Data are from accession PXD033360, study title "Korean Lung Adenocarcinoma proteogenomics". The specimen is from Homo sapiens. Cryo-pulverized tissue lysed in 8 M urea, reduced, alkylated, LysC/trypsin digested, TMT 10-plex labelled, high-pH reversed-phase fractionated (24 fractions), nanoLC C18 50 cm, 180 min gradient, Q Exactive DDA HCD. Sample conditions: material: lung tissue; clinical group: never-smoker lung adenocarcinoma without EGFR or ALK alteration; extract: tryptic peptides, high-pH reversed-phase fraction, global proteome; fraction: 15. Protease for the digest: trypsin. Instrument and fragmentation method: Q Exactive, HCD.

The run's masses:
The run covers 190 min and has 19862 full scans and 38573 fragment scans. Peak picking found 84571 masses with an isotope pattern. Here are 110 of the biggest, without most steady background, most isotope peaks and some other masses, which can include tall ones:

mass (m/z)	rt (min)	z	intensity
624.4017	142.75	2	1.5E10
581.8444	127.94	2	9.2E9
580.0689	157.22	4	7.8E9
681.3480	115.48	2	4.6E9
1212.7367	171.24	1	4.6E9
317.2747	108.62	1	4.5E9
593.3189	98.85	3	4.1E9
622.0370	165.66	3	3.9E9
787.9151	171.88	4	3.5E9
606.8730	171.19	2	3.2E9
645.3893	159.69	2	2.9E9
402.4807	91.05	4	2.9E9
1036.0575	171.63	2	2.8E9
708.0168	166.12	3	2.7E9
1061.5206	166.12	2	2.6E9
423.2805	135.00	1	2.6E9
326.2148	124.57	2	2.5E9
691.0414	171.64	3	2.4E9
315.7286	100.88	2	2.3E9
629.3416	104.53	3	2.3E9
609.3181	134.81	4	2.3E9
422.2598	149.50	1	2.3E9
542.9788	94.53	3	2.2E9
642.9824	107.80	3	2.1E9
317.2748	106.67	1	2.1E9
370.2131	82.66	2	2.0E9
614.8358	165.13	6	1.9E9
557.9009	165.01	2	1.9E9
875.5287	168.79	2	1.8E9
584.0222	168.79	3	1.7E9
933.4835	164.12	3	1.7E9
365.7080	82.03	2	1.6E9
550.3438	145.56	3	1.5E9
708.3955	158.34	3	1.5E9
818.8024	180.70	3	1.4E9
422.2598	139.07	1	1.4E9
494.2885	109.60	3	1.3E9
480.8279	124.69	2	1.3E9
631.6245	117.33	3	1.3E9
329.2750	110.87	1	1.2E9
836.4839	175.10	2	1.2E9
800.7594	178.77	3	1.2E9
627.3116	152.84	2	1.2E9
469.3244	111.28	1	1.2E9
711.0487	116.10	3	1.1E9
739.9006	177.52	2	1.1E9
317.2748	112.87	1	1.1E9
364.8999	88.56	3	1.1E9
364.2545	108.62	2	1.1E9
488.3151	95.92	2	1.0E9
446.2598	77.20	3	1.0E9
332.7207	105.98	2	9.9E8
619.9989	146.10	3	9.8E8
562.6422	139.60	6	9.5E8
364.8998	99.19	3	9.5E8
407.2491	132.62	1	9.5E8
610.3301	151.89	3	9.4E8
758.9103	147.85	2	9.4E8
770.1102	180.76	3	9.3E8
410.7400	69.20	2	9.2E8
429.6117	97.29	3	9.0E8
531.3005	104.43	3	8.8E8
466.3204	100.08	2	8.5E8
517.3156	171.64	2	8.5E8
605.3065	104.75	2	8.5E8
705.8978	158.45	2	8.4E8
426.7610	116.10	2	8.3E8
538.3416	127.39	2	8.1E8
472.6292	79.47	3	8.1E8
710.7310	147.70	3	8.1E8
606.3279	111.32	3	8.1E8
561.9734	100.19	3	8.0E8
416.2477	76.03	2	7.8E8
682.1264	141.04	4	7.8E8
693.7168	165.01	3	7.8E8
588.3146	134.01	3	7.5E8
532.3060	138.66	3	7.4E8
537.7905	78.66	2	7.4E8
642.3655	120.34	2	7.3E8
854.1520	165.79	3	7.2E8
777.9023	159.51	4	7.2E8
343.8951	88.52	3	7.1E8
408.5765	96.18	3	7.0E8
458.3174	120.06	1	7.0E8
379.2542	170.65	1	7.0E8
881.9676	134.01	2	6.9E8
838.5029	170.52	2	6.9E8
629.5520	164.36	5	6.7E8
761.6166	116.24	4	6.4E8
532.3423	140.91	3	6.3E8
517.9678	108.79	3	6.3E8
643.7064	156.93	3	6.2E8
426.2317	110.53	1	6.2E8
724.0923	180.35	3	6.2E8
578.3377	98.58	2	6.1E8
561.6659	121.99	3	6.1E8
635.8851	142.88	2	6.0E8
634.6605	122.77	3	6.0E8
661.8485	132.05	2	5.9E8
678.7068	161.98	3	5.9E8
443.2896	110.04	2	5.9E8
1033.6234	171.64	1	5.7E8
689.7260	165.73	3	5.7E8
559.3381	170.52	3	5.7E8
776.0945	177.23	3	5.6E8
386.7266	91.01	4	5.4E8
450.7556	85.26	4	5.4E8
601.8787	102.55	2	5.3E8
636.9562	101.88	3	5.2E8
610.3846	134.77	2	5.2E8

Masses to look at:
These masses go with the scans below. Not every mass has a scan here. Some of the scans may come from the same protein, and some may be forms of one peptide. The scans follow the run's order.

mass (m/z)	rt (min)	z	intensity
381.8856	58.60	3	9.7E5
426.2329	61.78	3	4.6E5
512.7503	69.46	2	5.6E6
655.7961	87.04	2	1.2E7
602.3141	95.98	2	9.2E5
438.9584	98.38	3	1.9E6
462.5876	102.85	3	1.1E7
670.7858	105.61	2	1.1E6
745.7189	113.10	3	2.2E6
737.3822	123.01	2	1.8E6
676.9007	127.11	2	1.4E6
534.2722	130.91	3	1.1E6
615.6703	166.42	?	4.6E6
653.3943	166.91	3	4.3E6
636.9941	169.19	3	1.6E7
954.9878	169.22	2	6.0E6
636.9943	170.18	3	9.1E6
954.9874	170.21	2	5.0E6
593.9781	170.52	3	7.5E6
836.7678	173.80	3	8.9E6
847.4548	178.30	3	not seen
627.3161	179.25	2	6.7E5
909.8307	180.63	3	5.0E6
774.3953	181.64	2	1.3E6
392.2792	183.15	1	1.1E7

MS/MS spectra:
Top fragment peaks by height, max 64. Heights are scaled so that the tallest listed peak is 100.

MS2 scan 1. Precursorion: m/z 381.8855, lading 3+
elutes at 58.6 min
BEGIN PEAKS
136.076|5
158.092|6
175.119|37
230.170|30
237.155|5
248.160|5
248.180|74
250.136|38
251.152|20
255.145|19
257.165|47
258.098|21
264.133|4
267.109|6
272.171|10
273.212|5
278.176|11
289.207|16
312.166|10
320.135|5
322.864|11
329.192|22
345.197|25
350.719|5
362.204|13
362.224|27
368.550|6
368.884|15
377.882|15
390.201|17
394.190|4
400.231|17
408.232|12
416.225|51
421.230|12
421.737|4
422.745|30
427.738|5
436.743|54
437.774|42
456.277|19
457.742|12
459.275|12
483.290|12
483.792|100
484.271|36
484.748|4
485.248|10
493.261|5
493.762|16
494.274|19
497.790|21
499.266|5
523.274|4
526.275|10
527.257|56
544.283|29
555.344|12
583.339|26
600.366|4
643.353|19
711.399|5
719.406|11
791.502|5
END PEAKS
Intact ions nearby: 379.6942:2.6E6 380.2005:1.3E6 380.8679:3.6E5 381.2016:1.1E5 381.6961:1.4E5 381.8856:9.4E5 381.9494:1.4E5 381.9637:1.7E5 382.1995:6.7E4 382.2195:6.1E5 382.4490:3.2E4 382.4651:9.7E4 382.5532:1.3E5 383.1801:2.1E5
Plausible peptides:
1. [+229.1629]-N[+0.9840]RVQSGPR (99%)
Peaks accounted for:
y1	175.12
y2	272.17
y3	329.19
y4	416.23
y5	544.28
y6	643.35
y7^2+	400.23
b1	345.20
b2^2+	251.15
b3	600.37
b5^2+	408.23
b6^2+	436.74
y1-NH3	158.09
y2-NH3	255.15
y3-NH3	312.17
y5-H2O	526.28
y5-NH3	527.26
y5-NH3^2+	264.13
b2-H2O	483.29
b2-NH3	484.27
b3-NH3	583.34
b4-NH3	711.40
b6-H2O^2+	427.74
whole tag	230.17

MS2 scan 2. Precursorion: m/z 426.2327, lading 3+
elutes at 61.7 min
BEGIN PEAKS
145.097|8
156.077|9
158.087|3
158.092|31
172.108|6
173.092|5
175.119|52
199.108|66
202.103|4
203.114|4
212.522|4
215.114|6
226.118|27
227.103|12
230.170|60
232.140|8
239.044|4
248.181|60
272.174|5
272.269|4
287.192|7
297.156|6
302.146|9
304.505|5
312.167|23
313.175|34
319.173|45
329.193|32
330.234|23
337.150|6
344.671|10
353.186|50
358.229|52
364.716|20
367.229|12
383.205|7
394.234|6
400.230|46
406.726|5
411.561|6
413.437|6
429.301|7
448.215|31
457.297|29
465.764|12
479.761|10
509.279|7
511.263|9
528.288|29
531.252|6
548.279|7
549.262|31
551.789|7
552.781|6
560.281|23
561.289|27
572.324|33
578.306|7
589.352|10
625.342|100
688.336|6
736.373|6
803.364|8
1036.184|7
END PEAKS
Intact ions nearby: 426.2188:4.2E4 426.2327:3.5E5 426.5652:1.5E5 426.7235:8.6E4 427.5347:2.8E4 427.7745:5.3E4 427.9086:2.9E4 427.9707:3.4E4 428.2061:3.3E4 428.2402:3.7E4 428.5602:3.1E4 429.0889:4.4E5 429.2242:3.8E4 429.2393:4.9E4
Plausible peptides:
1. [+229.1629]-GAVDRTESGR (99%)
Peaks accounted for:
y1	175.12
y2	232.14
y3	319.17
y4	448.22
y5	549.26
y6^2+	353.19
b1	287.19
b2	358.23
b3	457.30
b4	572.32
b5^2+	364.72
b7^2+	479.76
b9^2+	551.79
y1-NH3	158.09
y2-NH3	215.11
y3-NH3	302.15
y5-H2O	531.25
y6-NH3	688.34
y6-NH3^2+	344.67
y7-NH3	803.36
b6-NH3^2+	406.73
a2	330.23
a3	429.30
whole tag	230.17

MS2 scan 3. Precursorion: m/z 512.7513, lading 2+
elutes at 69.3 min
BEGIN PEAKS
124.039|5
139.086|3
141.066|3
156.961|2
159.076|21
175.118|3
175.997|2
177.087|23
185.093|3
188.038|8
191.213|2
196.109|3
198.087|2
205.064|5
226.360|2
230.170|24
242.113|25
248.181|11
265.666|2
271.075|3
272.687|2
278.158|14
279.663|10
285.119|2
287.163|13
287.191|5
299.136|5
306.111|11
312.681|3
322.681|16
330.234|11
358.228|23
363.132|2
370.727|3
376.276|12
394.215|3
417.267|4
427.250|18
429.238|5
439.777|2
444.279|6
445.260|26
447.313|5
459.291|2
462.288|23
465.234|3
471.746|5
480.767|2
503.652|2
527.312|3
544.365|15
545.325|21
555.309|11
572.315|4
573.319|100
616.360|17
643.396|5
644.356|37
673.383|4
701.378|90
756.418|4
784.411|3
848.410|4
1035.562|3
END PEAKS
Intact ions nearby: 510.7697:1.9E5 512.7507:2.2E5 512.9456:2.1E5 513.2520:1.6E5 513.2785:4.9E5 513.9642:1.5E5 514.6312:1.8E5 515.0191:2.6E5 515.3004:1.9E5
Plausible peptides:
1. [+229.1629]-GASQAGM[+15.9949]TG (99%)
Peaks accounted for:
y2	177.09
b1	287.19
b2	358.23
b3	445.26
b4	573.32
b5	644.36
b6	701.38
b7	848.41
y2-H2O	159.08
y3-H2O	306.11
y4-H2O	363.13
b3-H2O	427.25
b4-H2O	555.31
b7-CH4SO	784.41
a2	330.23
a3	417.27
a4	545.33
a5	616.36
a6	673.38
internal-GM[+15.9949]	205.06
whole tag	230.17

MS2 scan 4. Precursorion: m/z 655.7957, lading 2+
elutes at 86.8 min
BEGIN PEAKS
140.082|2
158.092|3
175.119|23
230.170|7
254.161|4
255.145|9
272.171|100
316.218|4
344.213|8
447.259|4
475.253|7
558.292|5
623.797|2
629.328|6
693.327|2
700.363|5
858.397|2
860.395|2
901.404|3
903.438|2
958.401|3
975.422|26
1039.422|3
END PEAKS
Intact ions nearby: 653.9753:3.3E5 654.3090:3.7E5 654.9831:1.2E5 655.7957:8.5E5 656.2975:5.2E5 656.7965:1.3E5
Plausible peptides:
1. [+229.1629]-NMM[+15.9949]AAC[+57.0215]DPR (95%)
Peaks accounted for:
y1	175.12
y2	272.17
b1	344.21
b2	475.25
b4	693.33
b7	1039.42
y1-NH3	158.09
y2-H2O	254.16
y2-NH3	255.15
b3-CH4SO	558.29
b4-CH4SO	629.33
b5-CH4SO	700.36
b6-CH4SO	860.40
b7-CH4SO	975.42
a1	316.22
a2	447.26
parent-CH4SO^2+	623.80
whole tag	230.17

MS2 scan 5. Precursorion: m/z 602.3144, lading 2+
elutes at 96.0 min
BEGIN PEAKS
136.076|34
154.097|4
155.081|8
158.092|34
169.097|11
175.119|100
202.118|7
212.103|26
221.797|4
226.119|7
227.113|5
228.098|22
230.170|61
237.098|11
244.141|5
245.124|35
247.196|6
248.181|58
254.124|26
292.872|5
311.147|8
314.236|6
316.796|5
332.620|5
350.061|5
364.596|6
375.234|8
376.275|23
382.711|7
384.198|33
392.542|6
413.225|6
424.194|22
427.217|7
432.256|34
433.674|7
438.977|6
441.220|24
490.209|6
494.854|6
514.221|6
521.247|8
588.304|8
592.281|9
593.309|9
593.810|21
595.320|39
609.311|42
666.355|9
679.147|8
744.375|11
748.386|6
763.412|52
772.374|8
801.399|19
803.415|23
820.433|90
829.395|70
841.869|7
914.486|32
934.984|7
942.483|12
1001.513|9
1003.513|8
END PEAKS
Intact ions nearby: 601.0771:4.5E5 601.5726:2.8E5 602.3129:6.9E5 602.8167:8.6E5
Plausible peptides:
1. [+42.0106]-ANRGPAYGLSR (99%)
Peaks accounted for:
y1	175.12
y3	375.23
y4	432.26
y5	595.32
y6	666.36
y7	763.41
y8	820.43
b2	228.10
b3	384.20
b4	441.22
b6	609.31
b7	772.37
b8	829.40
b9	942.48
y1-NH3	158.09
y2-H2O	244.14
y2-NH3	245.12
b4-NH3	424.19
b5-NH3	521.25
b6-NH3	592.28
a4	413.23
a7	744.38
a8	801.40
a9	914.49
parent-H2O^2+	593.31
internal-GP	155.08
internal-PA	169.10
internal-GPA	226.12
imm. Y	136.08

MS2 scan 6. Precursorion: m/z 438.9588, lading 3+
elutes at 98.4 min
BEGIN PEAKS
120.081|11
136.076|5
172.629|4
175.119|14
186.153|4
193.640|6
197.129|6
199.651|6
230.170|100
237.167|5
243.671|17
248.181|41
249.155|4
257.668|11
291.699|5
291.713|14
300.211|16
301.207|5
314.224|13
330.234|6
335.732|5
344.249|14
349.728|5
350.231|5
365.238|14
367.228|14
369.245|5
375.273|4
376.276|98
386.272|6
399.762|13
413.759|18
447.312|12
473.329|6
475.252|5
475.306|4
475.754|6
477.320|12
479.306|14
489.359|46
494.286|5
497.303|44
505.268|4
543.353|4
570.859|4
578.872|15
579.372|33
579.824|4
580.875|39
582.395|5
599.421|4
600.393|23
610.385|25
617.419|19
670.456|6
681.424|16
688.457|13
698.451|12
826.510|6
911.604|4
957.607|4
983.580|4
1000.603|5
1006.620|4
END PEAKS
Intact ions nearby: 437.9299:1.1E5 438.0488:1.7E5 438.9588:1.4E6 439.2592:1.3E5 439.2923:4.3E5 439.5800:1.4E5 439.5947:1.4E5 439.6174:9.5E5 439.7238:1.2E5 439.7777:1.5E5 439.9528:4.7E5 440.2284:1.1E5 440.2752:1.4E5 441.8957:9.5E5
Plausible peptides:
1. [+229.1629]-RQIAQLK[+229.1629] (99%)
Peaks accounted for:
y1	376.28
y2	489.36
y3	617.42
y4	688.46
b1	386.27
b1^2+	193.64
b2^2+	257.67
b4	698.45
b4^2+	349.73
b5	826.51
b5^2+	413.76
y3-NH3	600.39
b2-NH3	497.30
b2-NH3^2+	249.16
b3-NH3	610.39
b4-NH3	681.42
a3	599.42
a4	670.46
whole tag	230.17

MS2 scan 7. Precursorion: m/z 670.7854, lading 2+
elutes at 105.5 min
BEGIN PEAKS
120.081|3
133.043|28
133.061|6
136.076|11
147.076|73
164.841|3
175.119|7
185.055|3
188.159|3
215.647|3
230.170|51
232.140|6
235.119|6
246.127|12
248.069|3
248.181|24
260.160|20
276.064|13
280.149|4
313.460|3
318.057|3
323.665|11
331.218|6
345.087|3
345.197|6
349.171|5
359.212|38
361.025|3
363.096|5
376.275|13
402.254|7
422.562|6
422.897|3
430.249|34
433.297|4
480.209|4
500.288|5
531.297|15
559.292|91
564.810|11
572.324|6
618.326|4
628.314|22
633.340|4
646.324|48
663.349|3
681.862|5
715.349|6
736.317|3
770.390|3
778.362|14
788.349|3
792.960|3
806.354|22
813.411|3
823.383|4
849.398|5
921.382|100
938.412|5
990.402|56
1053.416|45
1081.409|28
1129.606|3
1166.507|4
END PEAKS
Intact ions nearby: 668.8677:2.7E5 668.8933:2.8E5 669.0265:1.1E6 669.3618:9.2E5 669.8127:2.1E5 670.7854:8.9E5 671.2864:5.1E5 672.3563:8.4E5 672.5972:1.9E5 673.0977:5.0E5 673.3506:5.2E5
Plausible peptides:
1. [+229.1629]-EAESC[+57.0215]DC[+57.0215]LQ (99%)
Peaks accounted for:
y1	147.08
y2	260.16
b1	359.21
b2	430.25
b3	559.29
b4	646.32
b5	806.35
b6	921.38
b7	1081.41
b4-H2O	628.31
b5-H2O	788.35
a1	331.22
a2	402.25
a3	531.30
a4	618.33
a5	778.36
a7	1053.42
internal-SC[+57.0215]	248.07
internal-C[+57.0215]D	276.06
internal-SC[+57.0215]D-H2O	345.09
internal-SC[+57.0215]D	363.10
imm. C(cam)	133.04
whole tag	230.17

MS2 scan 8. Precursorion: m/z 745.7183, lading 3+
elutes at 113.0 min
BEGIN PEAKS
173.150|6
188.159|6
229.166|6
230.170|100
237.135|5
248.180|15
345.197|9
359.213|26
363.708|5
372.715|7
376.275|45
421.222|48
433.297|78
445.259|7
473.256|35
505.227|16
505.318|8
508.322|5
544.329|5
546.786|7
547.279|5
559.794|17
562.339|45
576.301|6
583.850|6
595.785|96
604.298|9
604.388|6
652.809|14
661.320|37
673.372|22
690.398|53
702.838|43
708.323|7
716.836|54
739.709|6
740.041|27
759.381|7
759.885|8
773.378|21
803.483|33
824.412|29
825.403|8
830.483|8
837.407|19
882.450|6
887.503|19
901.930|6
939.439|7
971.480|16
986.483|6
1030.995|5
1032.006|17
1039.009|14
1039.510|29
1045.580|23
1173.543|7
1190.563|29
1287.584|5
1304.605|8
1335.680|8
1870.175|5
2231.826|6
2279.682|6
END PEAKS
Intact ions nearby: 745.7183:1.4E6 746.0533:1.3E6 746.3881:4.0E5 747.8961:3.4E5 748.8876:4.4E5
Plausible peptides:
1. [+229.1629]-ENPRN[+0.9840]FSDNQLQEGK[+229.1629] (99%)
Peaks accounted for:
y1	376.28
y2	433.30
y3	562.34
y4	690.40
y5	803.48
y7	1045.58
b1	359.21
b2	473.26
b4^2+	363.71
b5^2+	421.22
b8	1190.56
b8^2+	595.79
b9	1304.61
b9^2+	652.81
b10^2+	716.84
b11^2+	773.38
b12^2+	837.41
b13^2+	901.93
y3-H2O	544.33
y4-NH3	673.37
b5-NH3	824.41
b6-NH3	971.48
b8-NH3	1173.54
b9-NH3	1287.58
b10-NH3^2+	708.32
a2	445.26
parent-H2O^3+	739.71
parent-NH3^3+	740.04
whole tag	230.17

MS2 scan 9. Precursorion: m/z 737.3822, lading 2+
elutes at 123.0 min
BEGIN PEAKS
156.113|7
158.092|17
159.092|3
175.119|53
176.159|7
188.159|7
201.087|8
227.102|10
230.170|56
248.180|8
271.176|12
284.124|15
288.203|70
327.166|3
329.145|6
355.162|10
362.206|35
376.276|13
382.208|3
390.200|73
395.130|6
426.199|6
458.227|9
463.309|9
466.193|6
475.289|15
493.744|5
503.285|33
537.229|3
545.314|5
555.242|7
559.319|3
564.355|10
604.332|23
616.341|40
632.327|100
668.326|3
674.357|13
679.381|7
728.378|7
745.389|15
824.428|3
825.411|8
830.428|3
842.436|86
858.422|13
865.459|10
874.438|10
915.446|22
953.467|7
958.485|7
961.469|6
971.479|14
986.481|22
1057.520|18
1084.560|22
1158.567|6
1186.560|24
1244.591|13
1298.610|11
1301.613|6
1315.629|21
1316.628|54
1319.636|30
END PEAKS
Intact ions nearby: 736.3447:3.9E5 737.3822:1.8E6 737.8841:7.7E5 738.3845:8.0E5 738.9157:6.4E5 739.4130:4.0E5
Plausible peptides:
1. [+229.1629]-C[+57.0215]LEPEGAAELR (99%)
Peaks accounted for:
y1	175.12
y2	288.20
y5	559.32
y6	616.34
y7	745.39
y8	842.44
y9	971.48
y10	1084.56
b1	390.20
b2	503.29
b3	632.33
b5	858.42
b6	915.45
b7	986.48
b8	1057.52
b9	1186.56
y1-NH3	158.09
y2-NH3	271.18
y8-H2O	824.43
y8-NH3	825.41
y9-H2O	953.47
a1	362.21
a2	475.29
a3	604.33
a5	830.43
a7	958.49
a9	1158.57
parent-H2O^2+	728.38
internal-AE	201.09
internal-EP	227.10
internal-PEG	284.12
internal-EGAA	329.15
internal-PEGA	355.16
internal-PEGAA	426.20
internal-PEGAAE	555.24
whole tag	230.17
Probable second peptide in the scan: [+229.1629]-VSEEAESQQQWDTSK[+229.1629] (3+, m/z 737.37): y1 376.28, y2 463.31, b3 545.31, y3 564.36, b4 674.36, y4 679.38, y5 865.46, b6 874.44, b7 961.47

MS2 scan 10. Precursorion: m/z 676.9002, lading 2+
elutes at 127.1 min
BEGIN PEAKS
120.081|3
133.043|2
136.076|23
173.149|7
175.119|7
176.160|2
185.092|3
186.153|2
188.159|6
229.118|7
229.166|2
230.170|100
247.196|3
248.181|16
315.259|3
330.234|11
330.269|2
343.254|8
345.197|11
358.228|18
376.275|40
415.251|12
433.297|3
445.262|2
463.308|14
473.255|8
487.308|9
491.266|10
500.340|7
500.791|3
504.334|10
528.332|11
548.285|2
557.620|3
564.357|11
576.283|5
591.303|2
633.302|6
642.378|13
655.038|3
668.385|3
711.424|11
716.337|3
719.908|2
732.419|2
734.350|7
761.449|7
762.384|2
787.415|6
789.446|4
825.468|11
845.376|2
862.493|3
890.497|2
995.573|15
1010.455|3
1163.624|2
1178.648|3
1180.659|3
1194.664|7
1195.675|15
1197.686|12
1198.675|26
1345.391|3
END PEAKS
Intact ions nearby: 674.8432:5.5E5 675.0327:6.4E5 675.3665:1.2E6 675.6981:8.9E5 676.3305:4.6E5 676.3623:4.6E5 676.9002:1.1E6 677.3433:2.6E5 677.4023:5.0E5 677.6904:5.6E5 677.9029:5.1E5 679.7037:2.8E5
Plausible peptides:
1. [+229.1629]-QGLNFTSK[+229.1629] (99%)
Peaks accounted for:
y1	376.28
y2	463.31
y3	564.36
y4	711.42
y5	825.47
y7	995.57
b1	358.23
b2	415.25
b3	528.33
b4	642.38
b5	789.45
b6	890.50
a1	330.23
a3	500.34
a5	761.45
parent-NH3^2+	668.39
imm. F	120.08
whole tag	230.17

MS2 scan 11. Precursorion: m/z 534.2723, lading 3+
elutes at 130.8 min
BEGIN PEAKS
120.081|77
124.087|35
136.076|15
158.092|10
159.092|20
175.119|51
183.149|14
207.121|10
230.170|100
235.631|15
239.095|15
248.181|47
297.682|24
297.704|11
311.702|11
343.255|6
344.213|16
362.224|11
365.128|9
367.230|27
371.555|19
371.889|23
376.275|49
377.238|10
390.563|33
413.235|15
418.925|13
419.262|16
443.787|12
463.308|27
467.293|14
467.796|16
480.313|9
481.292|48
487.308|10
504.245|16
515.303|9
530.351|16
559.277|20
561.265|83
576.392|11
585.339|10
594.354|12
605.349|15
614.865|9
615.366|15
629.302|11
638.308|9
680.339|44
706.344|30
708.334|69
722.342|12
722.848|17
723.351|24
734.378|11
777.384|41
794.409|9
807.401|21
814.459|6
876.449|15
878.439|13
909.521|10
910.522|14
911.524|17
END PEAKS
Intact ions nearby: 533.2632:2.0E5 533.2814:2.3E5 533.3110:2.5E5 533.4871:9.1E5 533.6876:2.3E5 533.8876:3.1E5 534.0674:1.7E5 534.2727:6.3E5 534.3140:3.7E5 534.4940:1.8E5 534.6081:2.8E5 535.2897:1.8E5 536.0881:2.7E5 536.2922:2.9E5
Plausible peptides:
1. [+229.1629]-NC[+57.0215]GFVAFMNRR (99%)
Peaks accounted for:
y1	175.12
y6	794.41
y10^2+	629.30
b1	344.21
b2	504.25
b3	561.27
b4	708.33
b5	807.40
b6	878.44
y1-NH3	158.09
y4-NH3	559.28
y5-NH3	706.34
y6-NH3	777.38
y7-NH3	876.45
a4	680.34
internal-C[+57.0215]GF	365.13
imm. F	120.08
whole tag	230.17

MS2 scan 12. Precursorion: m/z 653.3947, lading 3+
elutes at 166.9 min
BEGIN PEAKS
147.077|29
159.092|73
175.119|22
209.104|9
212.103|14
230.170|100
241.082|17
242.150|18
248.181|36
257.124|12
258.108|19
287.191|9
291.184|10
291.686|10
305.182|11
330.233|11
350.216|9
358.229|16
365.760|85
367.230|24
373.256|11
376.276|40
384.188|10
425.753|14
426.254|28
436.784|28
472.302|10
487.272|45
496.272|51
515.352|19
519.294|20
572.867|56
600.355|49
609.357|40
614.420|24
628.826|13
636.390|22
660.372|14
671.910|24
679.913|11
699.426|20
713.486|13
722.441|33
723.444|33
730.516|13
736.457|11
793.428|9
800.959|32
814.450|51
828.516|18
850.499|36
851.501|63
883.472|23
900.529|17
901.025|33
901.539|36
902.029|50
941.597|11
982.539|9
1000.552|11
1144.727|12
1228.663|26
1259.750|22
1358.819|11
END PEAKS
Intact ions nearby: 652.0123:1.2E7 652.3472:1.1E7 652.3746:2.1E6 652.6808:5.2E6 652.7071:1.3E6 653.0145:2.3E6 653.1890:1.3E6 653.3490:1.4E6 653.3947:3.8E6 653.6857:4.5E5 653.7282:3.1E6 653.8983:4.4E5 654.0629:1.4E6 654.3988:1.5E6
Plausible peptides:
1. [+229.1629]-GAELVDSVLDVVRK[+229.1629] (99%)
Peaks accounted for:
y1	376.28
y4	730.52
y4^2+	365.76
y8	1144.73
y8^2+	572.87
y9	1259.75
y10	1358.82
y10^2+	679.91
y11^2+	736.46
b1	287.19
b2	358.23
b3	487.27
b4	600.36
b5	699.43
b6	814.45
b8	1000.55
b10	1228.66
y2-NH3	515.35
y3-NH3	614.42
y4-NH3	713.49
y5-NH3	828.52
y6-NH3	941.60
b7-H2O	883.47
b8-H2O	982.54
a2	330.23
whole tag	230.17

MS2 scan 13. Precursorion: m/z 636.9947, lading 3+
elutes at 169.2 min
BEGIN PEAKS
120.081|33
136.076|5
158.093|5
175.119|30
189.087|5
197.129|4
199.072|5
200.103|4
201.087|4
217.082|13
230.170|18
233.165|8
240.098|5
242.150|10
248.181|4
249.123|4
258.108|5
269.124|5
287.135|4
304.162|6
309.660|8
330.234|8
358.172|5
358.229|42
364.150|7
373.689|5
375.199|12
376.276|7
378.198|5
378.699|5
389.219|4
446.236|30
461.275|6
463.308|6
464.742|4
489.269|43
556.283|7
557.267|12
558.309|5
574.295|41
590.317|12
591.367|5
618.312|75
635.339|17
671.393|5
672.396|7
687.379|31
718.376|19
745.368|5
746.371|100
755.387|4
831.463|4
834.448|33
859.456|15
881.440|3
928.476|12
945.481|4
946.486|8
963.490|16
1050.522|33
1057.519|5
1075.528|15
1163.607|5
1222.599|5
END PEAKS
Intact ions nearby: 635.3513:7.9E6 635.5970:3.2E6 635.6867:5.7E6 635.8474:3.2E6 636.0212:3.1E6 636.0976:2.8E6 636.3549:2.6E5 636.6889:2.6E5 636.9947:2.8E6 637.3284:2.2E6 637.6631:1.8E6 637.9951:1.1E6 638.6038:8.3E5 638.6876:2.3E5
Plausible peptides:
1. [+229.1629]-QMEQISQ[+0.9840]FLQAAER (99%)
Peaks accounted for:
y1	175.12
y2	304.16
y3	375.20
y4	446.24
y5	574.30
y6	687.38
y7	834.45
y8	963.49
y9	1050.52
y10	1163.61
b1	358.23
b2	489.27
b3	618.31
b4	746.37
b5	859.46
b6	946.49
b7	1075.53
b8	1222.60
y1-NH3	158.09
y2-NH3	287.14
y3-NH3	358.17
y5-H2O	556.28
y5-NH3	557.27
y8-H2O	945.48
b6-H2O	928.48
b7-H2O	1057.52
a1	330.23
a2	461.28
a3	590.32
a4	718.38
a5	831.46
internal-SQ[+0.9840]-CO	189.09
internal-SQ[+0.9840]-H2O	199.07
internal-QA	200.10
internal-AE	201.09
internal-SQ[+0.9840]	217.08
internal-EQ-H2O	240.10
internal-QI	242.15
internal-EQ	258.11
internal-SQ[+0.9840]F	364.15
internal-FLQ	389.22
imm. F	120.08
whole tag	230.17

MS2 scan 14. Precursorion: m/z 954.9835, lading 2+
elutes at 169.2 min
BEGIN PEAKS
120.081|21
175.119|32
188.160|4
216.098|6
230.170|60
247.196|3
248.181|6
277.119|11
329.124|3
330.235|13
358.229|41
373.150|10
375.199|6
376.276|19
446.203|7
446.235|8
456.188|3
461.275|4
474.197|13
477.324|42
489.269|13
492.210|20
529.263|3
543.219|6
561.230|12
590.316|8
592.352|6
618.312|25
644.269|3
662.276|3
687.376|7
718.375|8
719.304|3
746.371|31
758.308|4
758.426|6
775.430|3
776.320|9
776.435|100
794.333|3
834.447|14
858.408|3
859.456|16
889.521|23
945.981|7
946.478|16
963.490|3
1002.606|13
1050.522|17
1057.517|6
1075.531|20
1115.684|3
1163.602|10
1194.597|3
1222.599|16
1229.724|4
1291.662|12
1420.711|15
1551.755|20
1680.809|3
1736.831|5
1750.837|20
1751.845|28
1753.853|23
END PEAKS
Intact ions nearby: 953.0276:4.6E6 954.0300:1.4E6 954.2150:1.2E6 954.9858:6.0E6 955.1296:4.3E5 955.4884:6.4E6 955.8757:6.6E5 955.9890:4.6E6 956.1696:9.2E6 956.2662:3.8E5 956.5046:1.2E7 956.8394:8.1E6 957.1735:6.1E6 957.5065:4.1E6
Same neutral mass as scan 13, at another charge and at about the same time. Recurring here: scan 13's y1, y3, y4, y6, y7, y8, y9 and y10.
Plausible peptides:
1. [+229.1629]-QMEQISQ[+0.9840]FLQAAER (99%)
Peaks accounted for:
y1	175.12
y3	375.20
y4	446.24
y6	687.38
y7	834.45
y8	963.49
y9	1050.52
y10	1163.60
y11	1291.66
y12	1420.71
y13	1551.76
b1	358.23
b2	489.27
b3	618.31
b4	746.37
b5	859.46
b6	946.48
b7	1075.53
b8	1222.60
b7-H2O	1057.52
a1	330.24
a2	461.28
a3	590.32
a4	718.38
a8	1194.60
parent-H2O^2+	945.98
internal-Q[+0.9840]F	277.12
imm. F	120.08
whole tag	230.17

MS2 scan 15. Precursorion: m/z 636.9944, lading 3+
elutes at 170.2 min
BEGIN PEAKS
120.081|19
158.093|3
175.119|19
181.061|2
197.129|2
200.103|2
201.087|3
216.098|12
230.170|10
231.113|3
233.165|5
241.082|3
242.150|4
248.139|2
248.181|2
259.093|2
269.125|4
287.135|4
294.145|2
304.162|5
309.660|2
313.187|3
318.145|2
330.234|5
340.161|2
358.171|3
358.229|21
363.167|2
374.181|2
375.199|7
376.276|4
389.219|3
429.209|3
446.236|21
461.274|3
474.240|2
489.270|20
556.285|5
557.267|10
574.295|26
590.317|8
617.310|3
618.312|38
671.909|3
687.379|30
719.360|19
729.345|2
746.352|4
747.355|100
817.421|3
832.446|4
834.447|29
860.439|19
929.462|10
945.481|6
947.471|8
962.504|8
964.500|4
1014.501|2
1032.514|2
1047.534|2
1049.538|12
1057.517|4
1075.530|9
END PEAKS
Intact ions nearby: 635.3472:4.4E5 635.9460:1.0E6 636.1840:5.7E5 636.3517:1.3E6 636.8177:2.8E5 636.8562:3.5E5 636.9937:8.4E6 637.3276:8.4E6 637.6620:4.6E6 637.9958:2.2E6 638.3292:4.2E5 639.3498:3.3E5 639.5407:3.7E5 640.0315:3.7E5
The same precursor as scan 13. A modification may sit on another residue here, which would move the fragments between the two sites. The peaks in common include that scan's b7, y1, y2, y3, y4, y5, y6 and y7.
Plausible peptides:
1. [+229.1629]-QMEQ[+0.9840]ISQFLQAAER (99%)
Peaks accounted for:
y1	175.12
y2	304.16
y3	375.20
y4	446.24
y5	574.30
y6	687.38
y7	834.45
y8	962.50
y9	1049.54
y12^3+	474.24
b1	358.23
b2	489.27
b3	618.31
b4	747.36
b5	860.44
b6	947.47
b7	1075.53
y1-NH3	158.09
y2-NH3	287.14
y3-NH3	358.17
y4-NH3	429.21
y5-H2O	556.29
y5-NH3	557.27
y7-NH3	817.42
y8-NH3	945.48
y9-NH3	1032.51
b4-H2O	729.35
b6-H2O	929.46
b7-H2O	1057.52
a1	330.23
a2	461.27
a3	590.32
a4	719.36
a5	832.45
a7	1047.53
internal-QA	200.10
internal-AE	201.09
internal-SQ	216.10
internal-EQ[+0.9840]-H2O	241.08
internal-LQ	242.15
internal-EQ[+0.9840]	259.09
internal-LQA	313.19
internal-SQF	363.17
internal-QFL	389.22
imm. F	120.08
whole tag	230.17

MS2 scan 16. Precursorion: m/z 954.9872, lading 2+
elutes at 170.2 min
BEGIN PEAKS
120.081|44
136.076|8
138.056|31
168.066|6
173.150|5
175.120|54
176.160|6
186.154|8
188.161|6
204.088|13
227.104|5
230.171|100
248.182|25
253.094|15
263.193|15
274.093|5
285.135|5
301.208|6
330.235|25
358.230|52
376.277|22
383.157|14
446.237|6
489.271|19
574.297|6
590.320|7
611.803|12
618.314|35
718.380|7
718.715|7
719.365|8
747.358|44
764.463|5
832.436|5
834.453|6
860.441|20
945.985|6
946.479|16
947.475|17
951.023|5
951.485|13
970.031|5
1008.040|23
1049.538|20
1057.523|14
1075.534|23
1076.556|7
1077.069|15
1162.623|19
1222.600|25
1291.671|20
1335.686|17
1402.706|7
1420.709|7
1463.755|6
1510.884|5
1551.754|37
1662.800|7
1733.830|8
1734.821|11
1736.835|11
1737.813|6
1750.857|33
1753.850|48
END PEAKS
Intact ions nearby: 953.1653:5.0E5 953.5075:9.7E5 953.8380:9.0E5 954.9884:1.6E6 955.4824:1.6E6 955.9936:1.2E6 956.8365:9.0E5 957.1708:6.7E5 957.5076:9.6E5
The same neutral mass as scan 15, at another charge and at about the same time. The peaks in common include scan 15's b5, b6, b7, y1, y4, y5, y7 and y9.
Plausible peptides:
1. [+229.1629]-QMEQ[+0.9840]ISQFLQAAER (99%)
Peaks accounted for:
y1	175.12
y4	446.24
y5	574.30
y7	834.45
y9	1049.54
y10	1162.62
y11	1291.67
y12	1420.71
y13	1551.75
b1	358.23
b2	489.27
b3	618.31
b4	747.36
b5	860.44
b6	947.48
b7	1075.53
b8	1222.60
b9	1335.69
b10	1463.76
y12-H2O	1402.71
b7-H2O	1057.52
a1	330.24
a3	590.32
a4	719.37
parent-H2O^2+	945.99
parent-NH3^2+	946.48
imm. F	120.08
whole tag	230.17

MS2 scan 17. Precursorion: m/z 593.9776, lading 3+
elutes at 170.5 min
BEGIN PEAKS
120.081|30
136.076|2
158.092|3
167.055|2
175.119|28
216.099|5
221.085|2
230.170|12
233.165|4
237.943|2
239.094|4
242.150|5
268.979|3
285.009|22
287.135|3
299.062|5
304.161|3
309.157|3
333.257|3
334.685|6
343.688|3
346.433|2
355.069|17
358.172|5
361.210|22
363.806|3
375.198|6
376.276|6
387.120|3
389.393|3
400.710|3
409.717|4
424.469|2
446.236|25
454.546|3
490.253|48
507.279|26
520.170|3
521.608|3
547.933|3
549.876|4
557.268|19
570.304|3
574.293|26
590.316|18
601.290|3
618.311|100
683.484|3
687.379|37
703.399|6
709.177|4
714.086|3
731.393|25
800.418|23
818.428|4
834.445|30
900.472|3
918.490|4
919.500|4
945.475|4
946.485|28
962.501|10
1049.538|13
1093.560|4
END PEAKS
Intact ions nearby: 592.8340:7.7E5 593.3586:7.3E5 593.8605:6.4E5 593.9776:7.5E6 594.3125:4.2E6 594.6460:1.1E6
Relative to scan 14, this peptide measures about 129.04 Da lighter. The peaks in common include that scan's y1, y3, y4, y6 and y7. Shifted by that mass: scan 14's b7 to 946.49 (b6 here), b8 to 1093.56 (b7 here).
Plausible peptides:
1. [+229.1629]-MEQISQFLQAAER (99%)
Peaks accounted for:
y1	175.12
y2	304.16
y3	375.20
y4	446.24
y5	574.29
y6	687.38
y7	834.45
y8	962.50
y9	1049.54
b1	361.21
b2	490.25
b3	618.31
b4	731.39
b5	818.43
b6	946.49
b7	1093.56
y1-NH3	158.09
y2-NH3	287.14
y3-NH3	358.17
y5-NH3	557.27
y8-NH3	945.48
b3-NH3	601.29
b5-H2O	800.42
a3	590.32
a4	703.40
a6	918.49
internal-SQ	216.10
internal-QI	242.15
imm. F	120.08
whole tag	230.17

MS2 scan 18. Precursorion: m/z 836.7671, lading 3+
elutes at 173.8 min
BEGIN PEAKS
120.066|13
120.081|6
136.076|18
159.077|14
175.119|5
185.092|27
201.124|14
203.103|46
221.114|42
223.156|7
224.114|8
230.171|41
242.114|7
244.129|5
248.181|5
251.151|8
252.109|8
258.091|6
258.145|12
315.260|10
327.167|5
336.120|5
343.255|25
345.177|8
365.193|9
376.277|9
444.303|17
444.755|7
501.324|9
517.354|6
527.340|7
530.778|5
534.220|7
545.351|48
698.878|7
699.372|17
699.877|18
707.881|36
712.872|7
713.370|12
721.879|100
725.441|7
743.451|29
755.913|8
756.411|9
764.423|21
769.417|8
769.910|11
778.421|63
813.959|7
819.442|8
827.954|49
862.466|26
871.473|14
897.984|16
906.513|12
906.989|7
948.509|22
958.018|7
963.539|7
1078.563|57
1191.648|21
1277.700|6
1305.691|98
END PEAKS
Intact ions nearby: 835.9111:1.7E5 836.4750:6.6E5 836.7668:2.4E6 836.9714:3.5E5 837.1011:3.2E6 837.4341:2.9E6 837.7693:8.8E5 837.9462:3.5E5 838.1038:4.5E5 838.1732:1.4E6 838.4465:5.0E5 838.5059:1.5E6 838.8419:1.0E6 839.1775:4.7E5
Plausible peptides:
1. [+229.1629]-LTTPTYGDLNHLVSATMSGVTT (99%)
Peaks accounted for:
y1	120.07
y2	221.11
b1	343.26
b2	444.30
b3	545.35
b5	743.45
b6	906.51
b7	963.54
b8	1078.56
b9	1191.65
b10	1305.69
b11^2+	721.88
b12^2+	778.42
b13^2+	827.95
b14^2+	871.47
b15^2+	906.99
y2-H2O	203.10
b3-H2O	527.34
b5-H2O	725.44
b11-H2O^2+	712.87
b11-NH3^2+	713.37
b12-H2O^2+	769.42
b12-NH3^2+	769.91
b13-NH3^2+	819.44
b14-H2O^2+	862.47
b15-H2O^2+	897.98
b16-H2O^2+	948.51
a1	315.26
a3	517.35
a10	1277.70
internal-SA	159.08
internal-VT	201.12
internal-HL-CO	223.16
internal-NH-CO	224.11
internal-SGV	244.13
internal-HL	251.15
internal-NH	252.11
internal-VSA	258.15
internal-YGD	336.12
internal-SGVT	345.18
internal-LNH	365.19
internal-PTYGD	534.22
imm. Y	136.08
whole tag	230.17

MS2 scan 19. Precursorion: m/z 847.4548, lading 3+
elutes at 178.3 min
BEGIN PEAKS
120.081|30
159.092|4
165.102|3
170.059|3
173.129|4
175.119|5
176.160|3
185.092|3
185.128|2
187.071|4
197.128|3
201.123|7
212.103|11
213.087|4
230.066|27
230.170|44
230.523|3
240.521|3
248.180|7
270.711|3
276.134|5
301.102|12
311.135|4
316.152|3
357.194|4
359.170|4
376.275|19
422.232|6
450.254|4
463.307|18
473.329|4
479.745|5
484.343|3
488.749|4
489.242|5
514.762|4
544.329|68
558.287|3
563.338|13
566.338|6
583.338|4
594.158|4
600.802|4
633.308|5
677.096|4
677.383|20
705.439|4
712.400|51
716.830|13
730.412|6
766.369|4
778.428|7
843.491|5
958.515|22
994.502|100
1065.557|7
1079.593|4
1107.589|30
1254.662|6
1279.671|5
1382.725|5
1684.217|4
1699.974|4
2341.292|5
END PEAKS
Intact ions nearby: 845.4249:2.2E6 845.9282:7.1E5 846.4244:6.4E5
Plausible peptides:
1. [+229.1629]-YGINTTDIFQTVDLWE[-18.0106]GK[+229.1629] (90%)
Peaks accounted for:
y1	376.28
y3	544.33
y4	730.41
y5	843.49
y6	958.52
b2	450.25
b3	563.34
b4	677.38
b5	778.43
b7	994.50
b8	1107.59
b9	1254.66
b10	1382.73
y4-H2O	712.40
y4-NH3^2+	357.19
y17-H2O^2+	1065.56
a8	1079.59
internal-TV-CO	173.13
internal-TV	201.12
internal-FQ	276.13
internal-TVD	316.15
imm. F	120.08
imm. W	159.09
whole tag	230.17

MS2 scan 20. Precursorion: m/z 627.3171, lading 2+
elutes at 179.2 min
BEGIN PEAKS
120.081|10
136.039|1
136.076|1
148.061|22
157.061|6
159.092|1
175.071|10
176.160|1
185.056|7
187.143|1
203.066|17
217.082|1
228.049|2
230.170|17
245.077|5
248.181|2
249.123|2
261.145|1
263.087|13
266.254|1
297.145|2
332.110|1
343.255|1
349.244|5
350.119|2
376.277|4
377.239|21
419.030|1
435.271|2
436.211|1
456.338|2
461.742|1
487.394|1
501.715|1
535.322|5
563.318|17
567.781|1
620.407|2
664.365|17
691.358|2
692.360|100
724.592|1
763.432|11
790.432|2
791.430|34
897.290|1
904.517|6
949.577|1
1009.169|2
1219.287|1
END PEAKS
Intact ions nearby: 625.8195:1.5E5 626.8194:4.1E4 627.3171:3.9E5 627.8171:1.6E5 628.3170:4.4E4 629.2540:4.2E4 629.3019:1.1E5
Plausible peptides:
1. [+229.1629]-FWEVISDE (99%)
Peaks accounted for:
y1	148.06
y2	263.09
y3	350.12
b1	377.24
b2	563.32
b3	692.36
b4	791.43
b5	904.52
y2-H2O	245.08
y3-H2O	332.11
a1	349.24
a2	535.32
a3	664.37
a4	763.43
internal-SD-CO	175.07
internal-SD-H2O	185.06
internal-SD	203.07
imm. F	120.08
imm. W	159.09
whole tag	230.17

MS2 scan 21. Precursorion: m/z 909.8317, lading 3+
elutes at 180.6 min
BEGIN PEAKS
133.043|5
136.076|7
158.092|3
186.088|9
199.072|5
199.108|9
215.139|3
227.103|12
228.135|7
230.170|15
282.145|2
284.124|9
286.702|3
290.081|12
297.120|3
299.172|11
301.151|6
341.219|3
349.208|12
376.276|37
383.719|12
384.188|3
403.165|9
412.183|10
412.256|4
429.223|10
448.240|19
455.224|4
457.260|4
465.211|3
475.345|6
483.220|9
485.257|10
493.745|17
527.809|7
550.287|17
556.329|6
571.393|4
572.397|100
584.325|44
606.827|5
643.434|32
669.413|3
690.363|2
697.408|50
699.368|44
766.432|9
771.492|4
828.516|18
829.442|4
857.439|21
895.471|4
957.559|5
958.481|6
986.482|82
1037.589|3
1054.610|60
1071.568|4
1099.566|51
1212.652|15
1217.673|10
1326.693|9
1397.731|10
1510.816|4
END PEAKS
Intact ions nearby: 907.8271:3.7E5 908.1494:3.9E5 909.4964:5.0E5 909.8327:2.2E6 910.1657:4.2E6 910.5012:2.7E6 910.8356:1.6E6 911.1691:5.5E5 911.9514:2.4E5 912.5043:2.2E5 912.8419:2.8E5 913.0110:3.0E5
Plausible peptides:
1. [+229.1629]-D[-18.0106]GTVLC[+57.0215]ELINALYPEGQAPVK[+229.1629] (75%)
2. [+229.1629]-DGT[-18.0106]VLC[+57.0215]ELINALYPEGQAPVK[+229.1629] (10%)
Peaks accounted for (first sequence):
y1	376.28
y2	475.35
y3	572.40
y3^2+	286.70
y4	643.43
y5	771.49
y6	828.52
y7	957.56
y8	1054.61
y8^2+	527.81
y9	1217.67
b3	485.26
b4	584.33
b5	697.41
b6	857.44
b7	986.48
b8	1099.57
b9	1212.65
b10	1326.69
b11	1397.73
b12	1510.82
y8-NH3	1037.59
a3	457.26
a4	556.33
a5	669.41
a6	829.44
a7	958.48
a8	1071.57
internal-NA-CO	158.09
internal-NA	186.09
internal-PE-CO	199.11
internal-PE	227.10
internal-IN	228.14
internal-PEG	284.12
internal-C[+57.0215]E	290.08
internal-INA	299.17
internal-LIN	341.22
internal-LC[+57.0215]E	403.17
internal-PEGQ	412.18
internal-LINA	412.26
internal-PEGQA	483.22
imm. C(cam)	133.04
imm. Y	136.08
whole tag	230.17

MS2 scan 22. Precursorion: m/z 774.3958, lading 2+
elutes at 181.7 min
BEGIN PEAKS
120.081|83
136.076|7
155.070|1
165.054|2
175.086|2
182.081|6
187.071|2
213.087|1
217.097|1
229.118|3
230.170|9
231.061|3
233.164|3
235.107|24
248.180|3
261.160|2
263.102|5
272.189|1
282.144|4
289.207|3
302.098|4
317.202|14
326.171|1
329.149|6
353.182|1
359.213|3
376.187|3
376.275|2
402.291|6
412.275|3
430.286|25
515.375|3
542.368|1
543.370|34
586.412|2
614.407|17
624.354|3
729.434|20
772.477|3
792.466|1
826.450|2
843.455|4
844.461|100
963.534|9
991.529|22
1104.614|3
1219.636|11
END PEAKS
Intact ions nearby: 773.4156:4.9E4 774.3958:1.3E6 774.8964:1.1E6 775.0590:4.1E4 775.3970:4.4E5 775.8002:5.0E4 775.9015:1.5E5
Plausible peptides:
1. [+229.1629]-SILADDFLDFY (99%)
Peaks accounted for:
y1	182.08
y2	329.15
b1	317.20
b2	430.29
b3	543.37
b4	614.41
b5	729.43
b6	844.46
b7	991.53
b8	1104.61
b9	1219.64
b2-H2O	412.28
b6-H2O	826.45
a1	289.21
a2	402.29
a3	515.38
a4	586.41
a7	963.53
internal-AD	187.07
internal-LD	229.12
internal-DD	231.06
internal-FL-CO	233.16
internal-DF-CO	235.11
internal-FL	261.16
internal-DF	263.10
internal-ADD	302.10
internal-DFL	376.19
imm. F	120.08
imm. Y	136.08
whole tag	230.17

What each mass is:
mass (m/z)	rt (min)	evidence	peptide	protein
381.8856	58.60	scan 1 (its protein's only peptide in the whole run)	[+229.1629]-N[+0.9840]RVQSGPR	MLEC (rests on one peptide)
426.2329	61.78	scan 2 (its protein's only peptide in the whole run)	[+229.1629]-GAVDRTESGR	MST1L (or a close relative) (rests on one peptide)
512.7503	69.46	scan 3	[+229.1629]-GASQAGM[+15.9949]TG	TAGLN2 (or a close relative)
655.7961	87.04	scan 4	[+229.1629]-NMM[+15.9949]AAC[+57.0215]DPR	TUBB4B (or a close relative)
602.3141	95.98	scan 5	[+42.0106]-ANRGPAYGLSR	TAGLN2
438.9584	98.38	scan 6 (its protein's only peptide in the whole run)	[+229.1629]-RQIAQLK[+229.1629]	CSGALNACT1 (or a close relative) (rests on one peptide)
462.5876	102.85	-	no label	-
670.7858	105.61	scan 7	[+229.1629]-EAESC[+57.0215]DC[+57.0215]LQ	TUBB4B (or a close relative)
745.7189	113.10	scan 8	[+229.1629]-ENPRN[+0.9840]FSDNQLQEGK[+229.1629]	TAGLN2
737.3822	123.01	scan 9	[+229.1629]-C[+57.0215]LEPEGAAELR	RNPEP
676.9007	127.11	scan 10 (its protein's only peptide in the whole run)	[+229.1629]-QGLNFTSK[+229.1629]	RBM34 (rests on one peptide)
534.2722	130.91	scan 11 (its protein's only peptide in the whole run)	[+229.1629]-NC[+57.0215]GFVAFMNRR	U2SURP (rests on one peptide)
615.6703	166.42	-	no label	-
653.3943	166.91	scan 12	[+229.1629]-GAELVDSVLDVVRK[+229.1629]	TUBB4B (or a close relative)
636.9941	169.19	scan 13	[+229.1629]-QMEQISQ[+0.9840]FLQAAER	TAGLN2
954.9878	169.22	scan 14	[+229.1629]-QMEQISQ[+0.9840]FLQAAER	TAGLN2
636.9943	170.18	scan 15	[+229.1629]-QMEQ[+0.9840]ISQFLQAAER	TAGLN2
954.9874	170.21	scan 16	[+229.1629]-QMEQ[+0.9840]ISQFLQAAER	TAGLN2
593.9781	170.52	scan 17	[+229.1629]-MEQISQFLQAAER	TAGLN2
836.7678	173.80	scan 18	[+229.1629]-LTTPTYGDLNHLVSATMSGVTT	TUBB4B (or a close relative)
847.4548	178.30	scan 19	[+229.1629]-YGINTTDIFQTVDLWE[-18.0106]GK[+229.1629]	TAGLN2
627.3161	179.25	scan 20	[+229.1629]-FWEVISDE	TUBB4B (or a close relative)
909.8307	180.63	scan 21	[+229.1629]-D[-18.0106]GTVLC[+57.0215]ELINALYPEGQAPVK[+229.1629] (site uncertain)	TAGLN2
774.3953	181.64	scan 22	[+229.1629]-SILADDFLDFY	RNPEP
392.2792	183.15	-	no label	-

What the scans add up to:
- Scans 3, 5, 8, 13, 14, 15, 16, 17, 19 and 21: 7 peptides of Transgelin-2 (TAGLN2, P37802). These scans cover residues 2-12, 58-78, 89-120, 157-171 and 183-191 of its 199 residues. 1 of the peptides could also come from a close relative.
- Scans 4, 7, 12, 18 and 20: 5 peptides of Tubulin beta-4B chain (TUBB4B, P68371). These scans cover residues 20-27, 109-131, 217-238 and 298-306 of its 445 residues. Each could also come from a close relative.
- Scans 9 and 22: 2 peptides of Aminopeptidase B (RNPEP, Q9H4A4). These scans cover residues 69-79 and 449-459 of its 650 residues.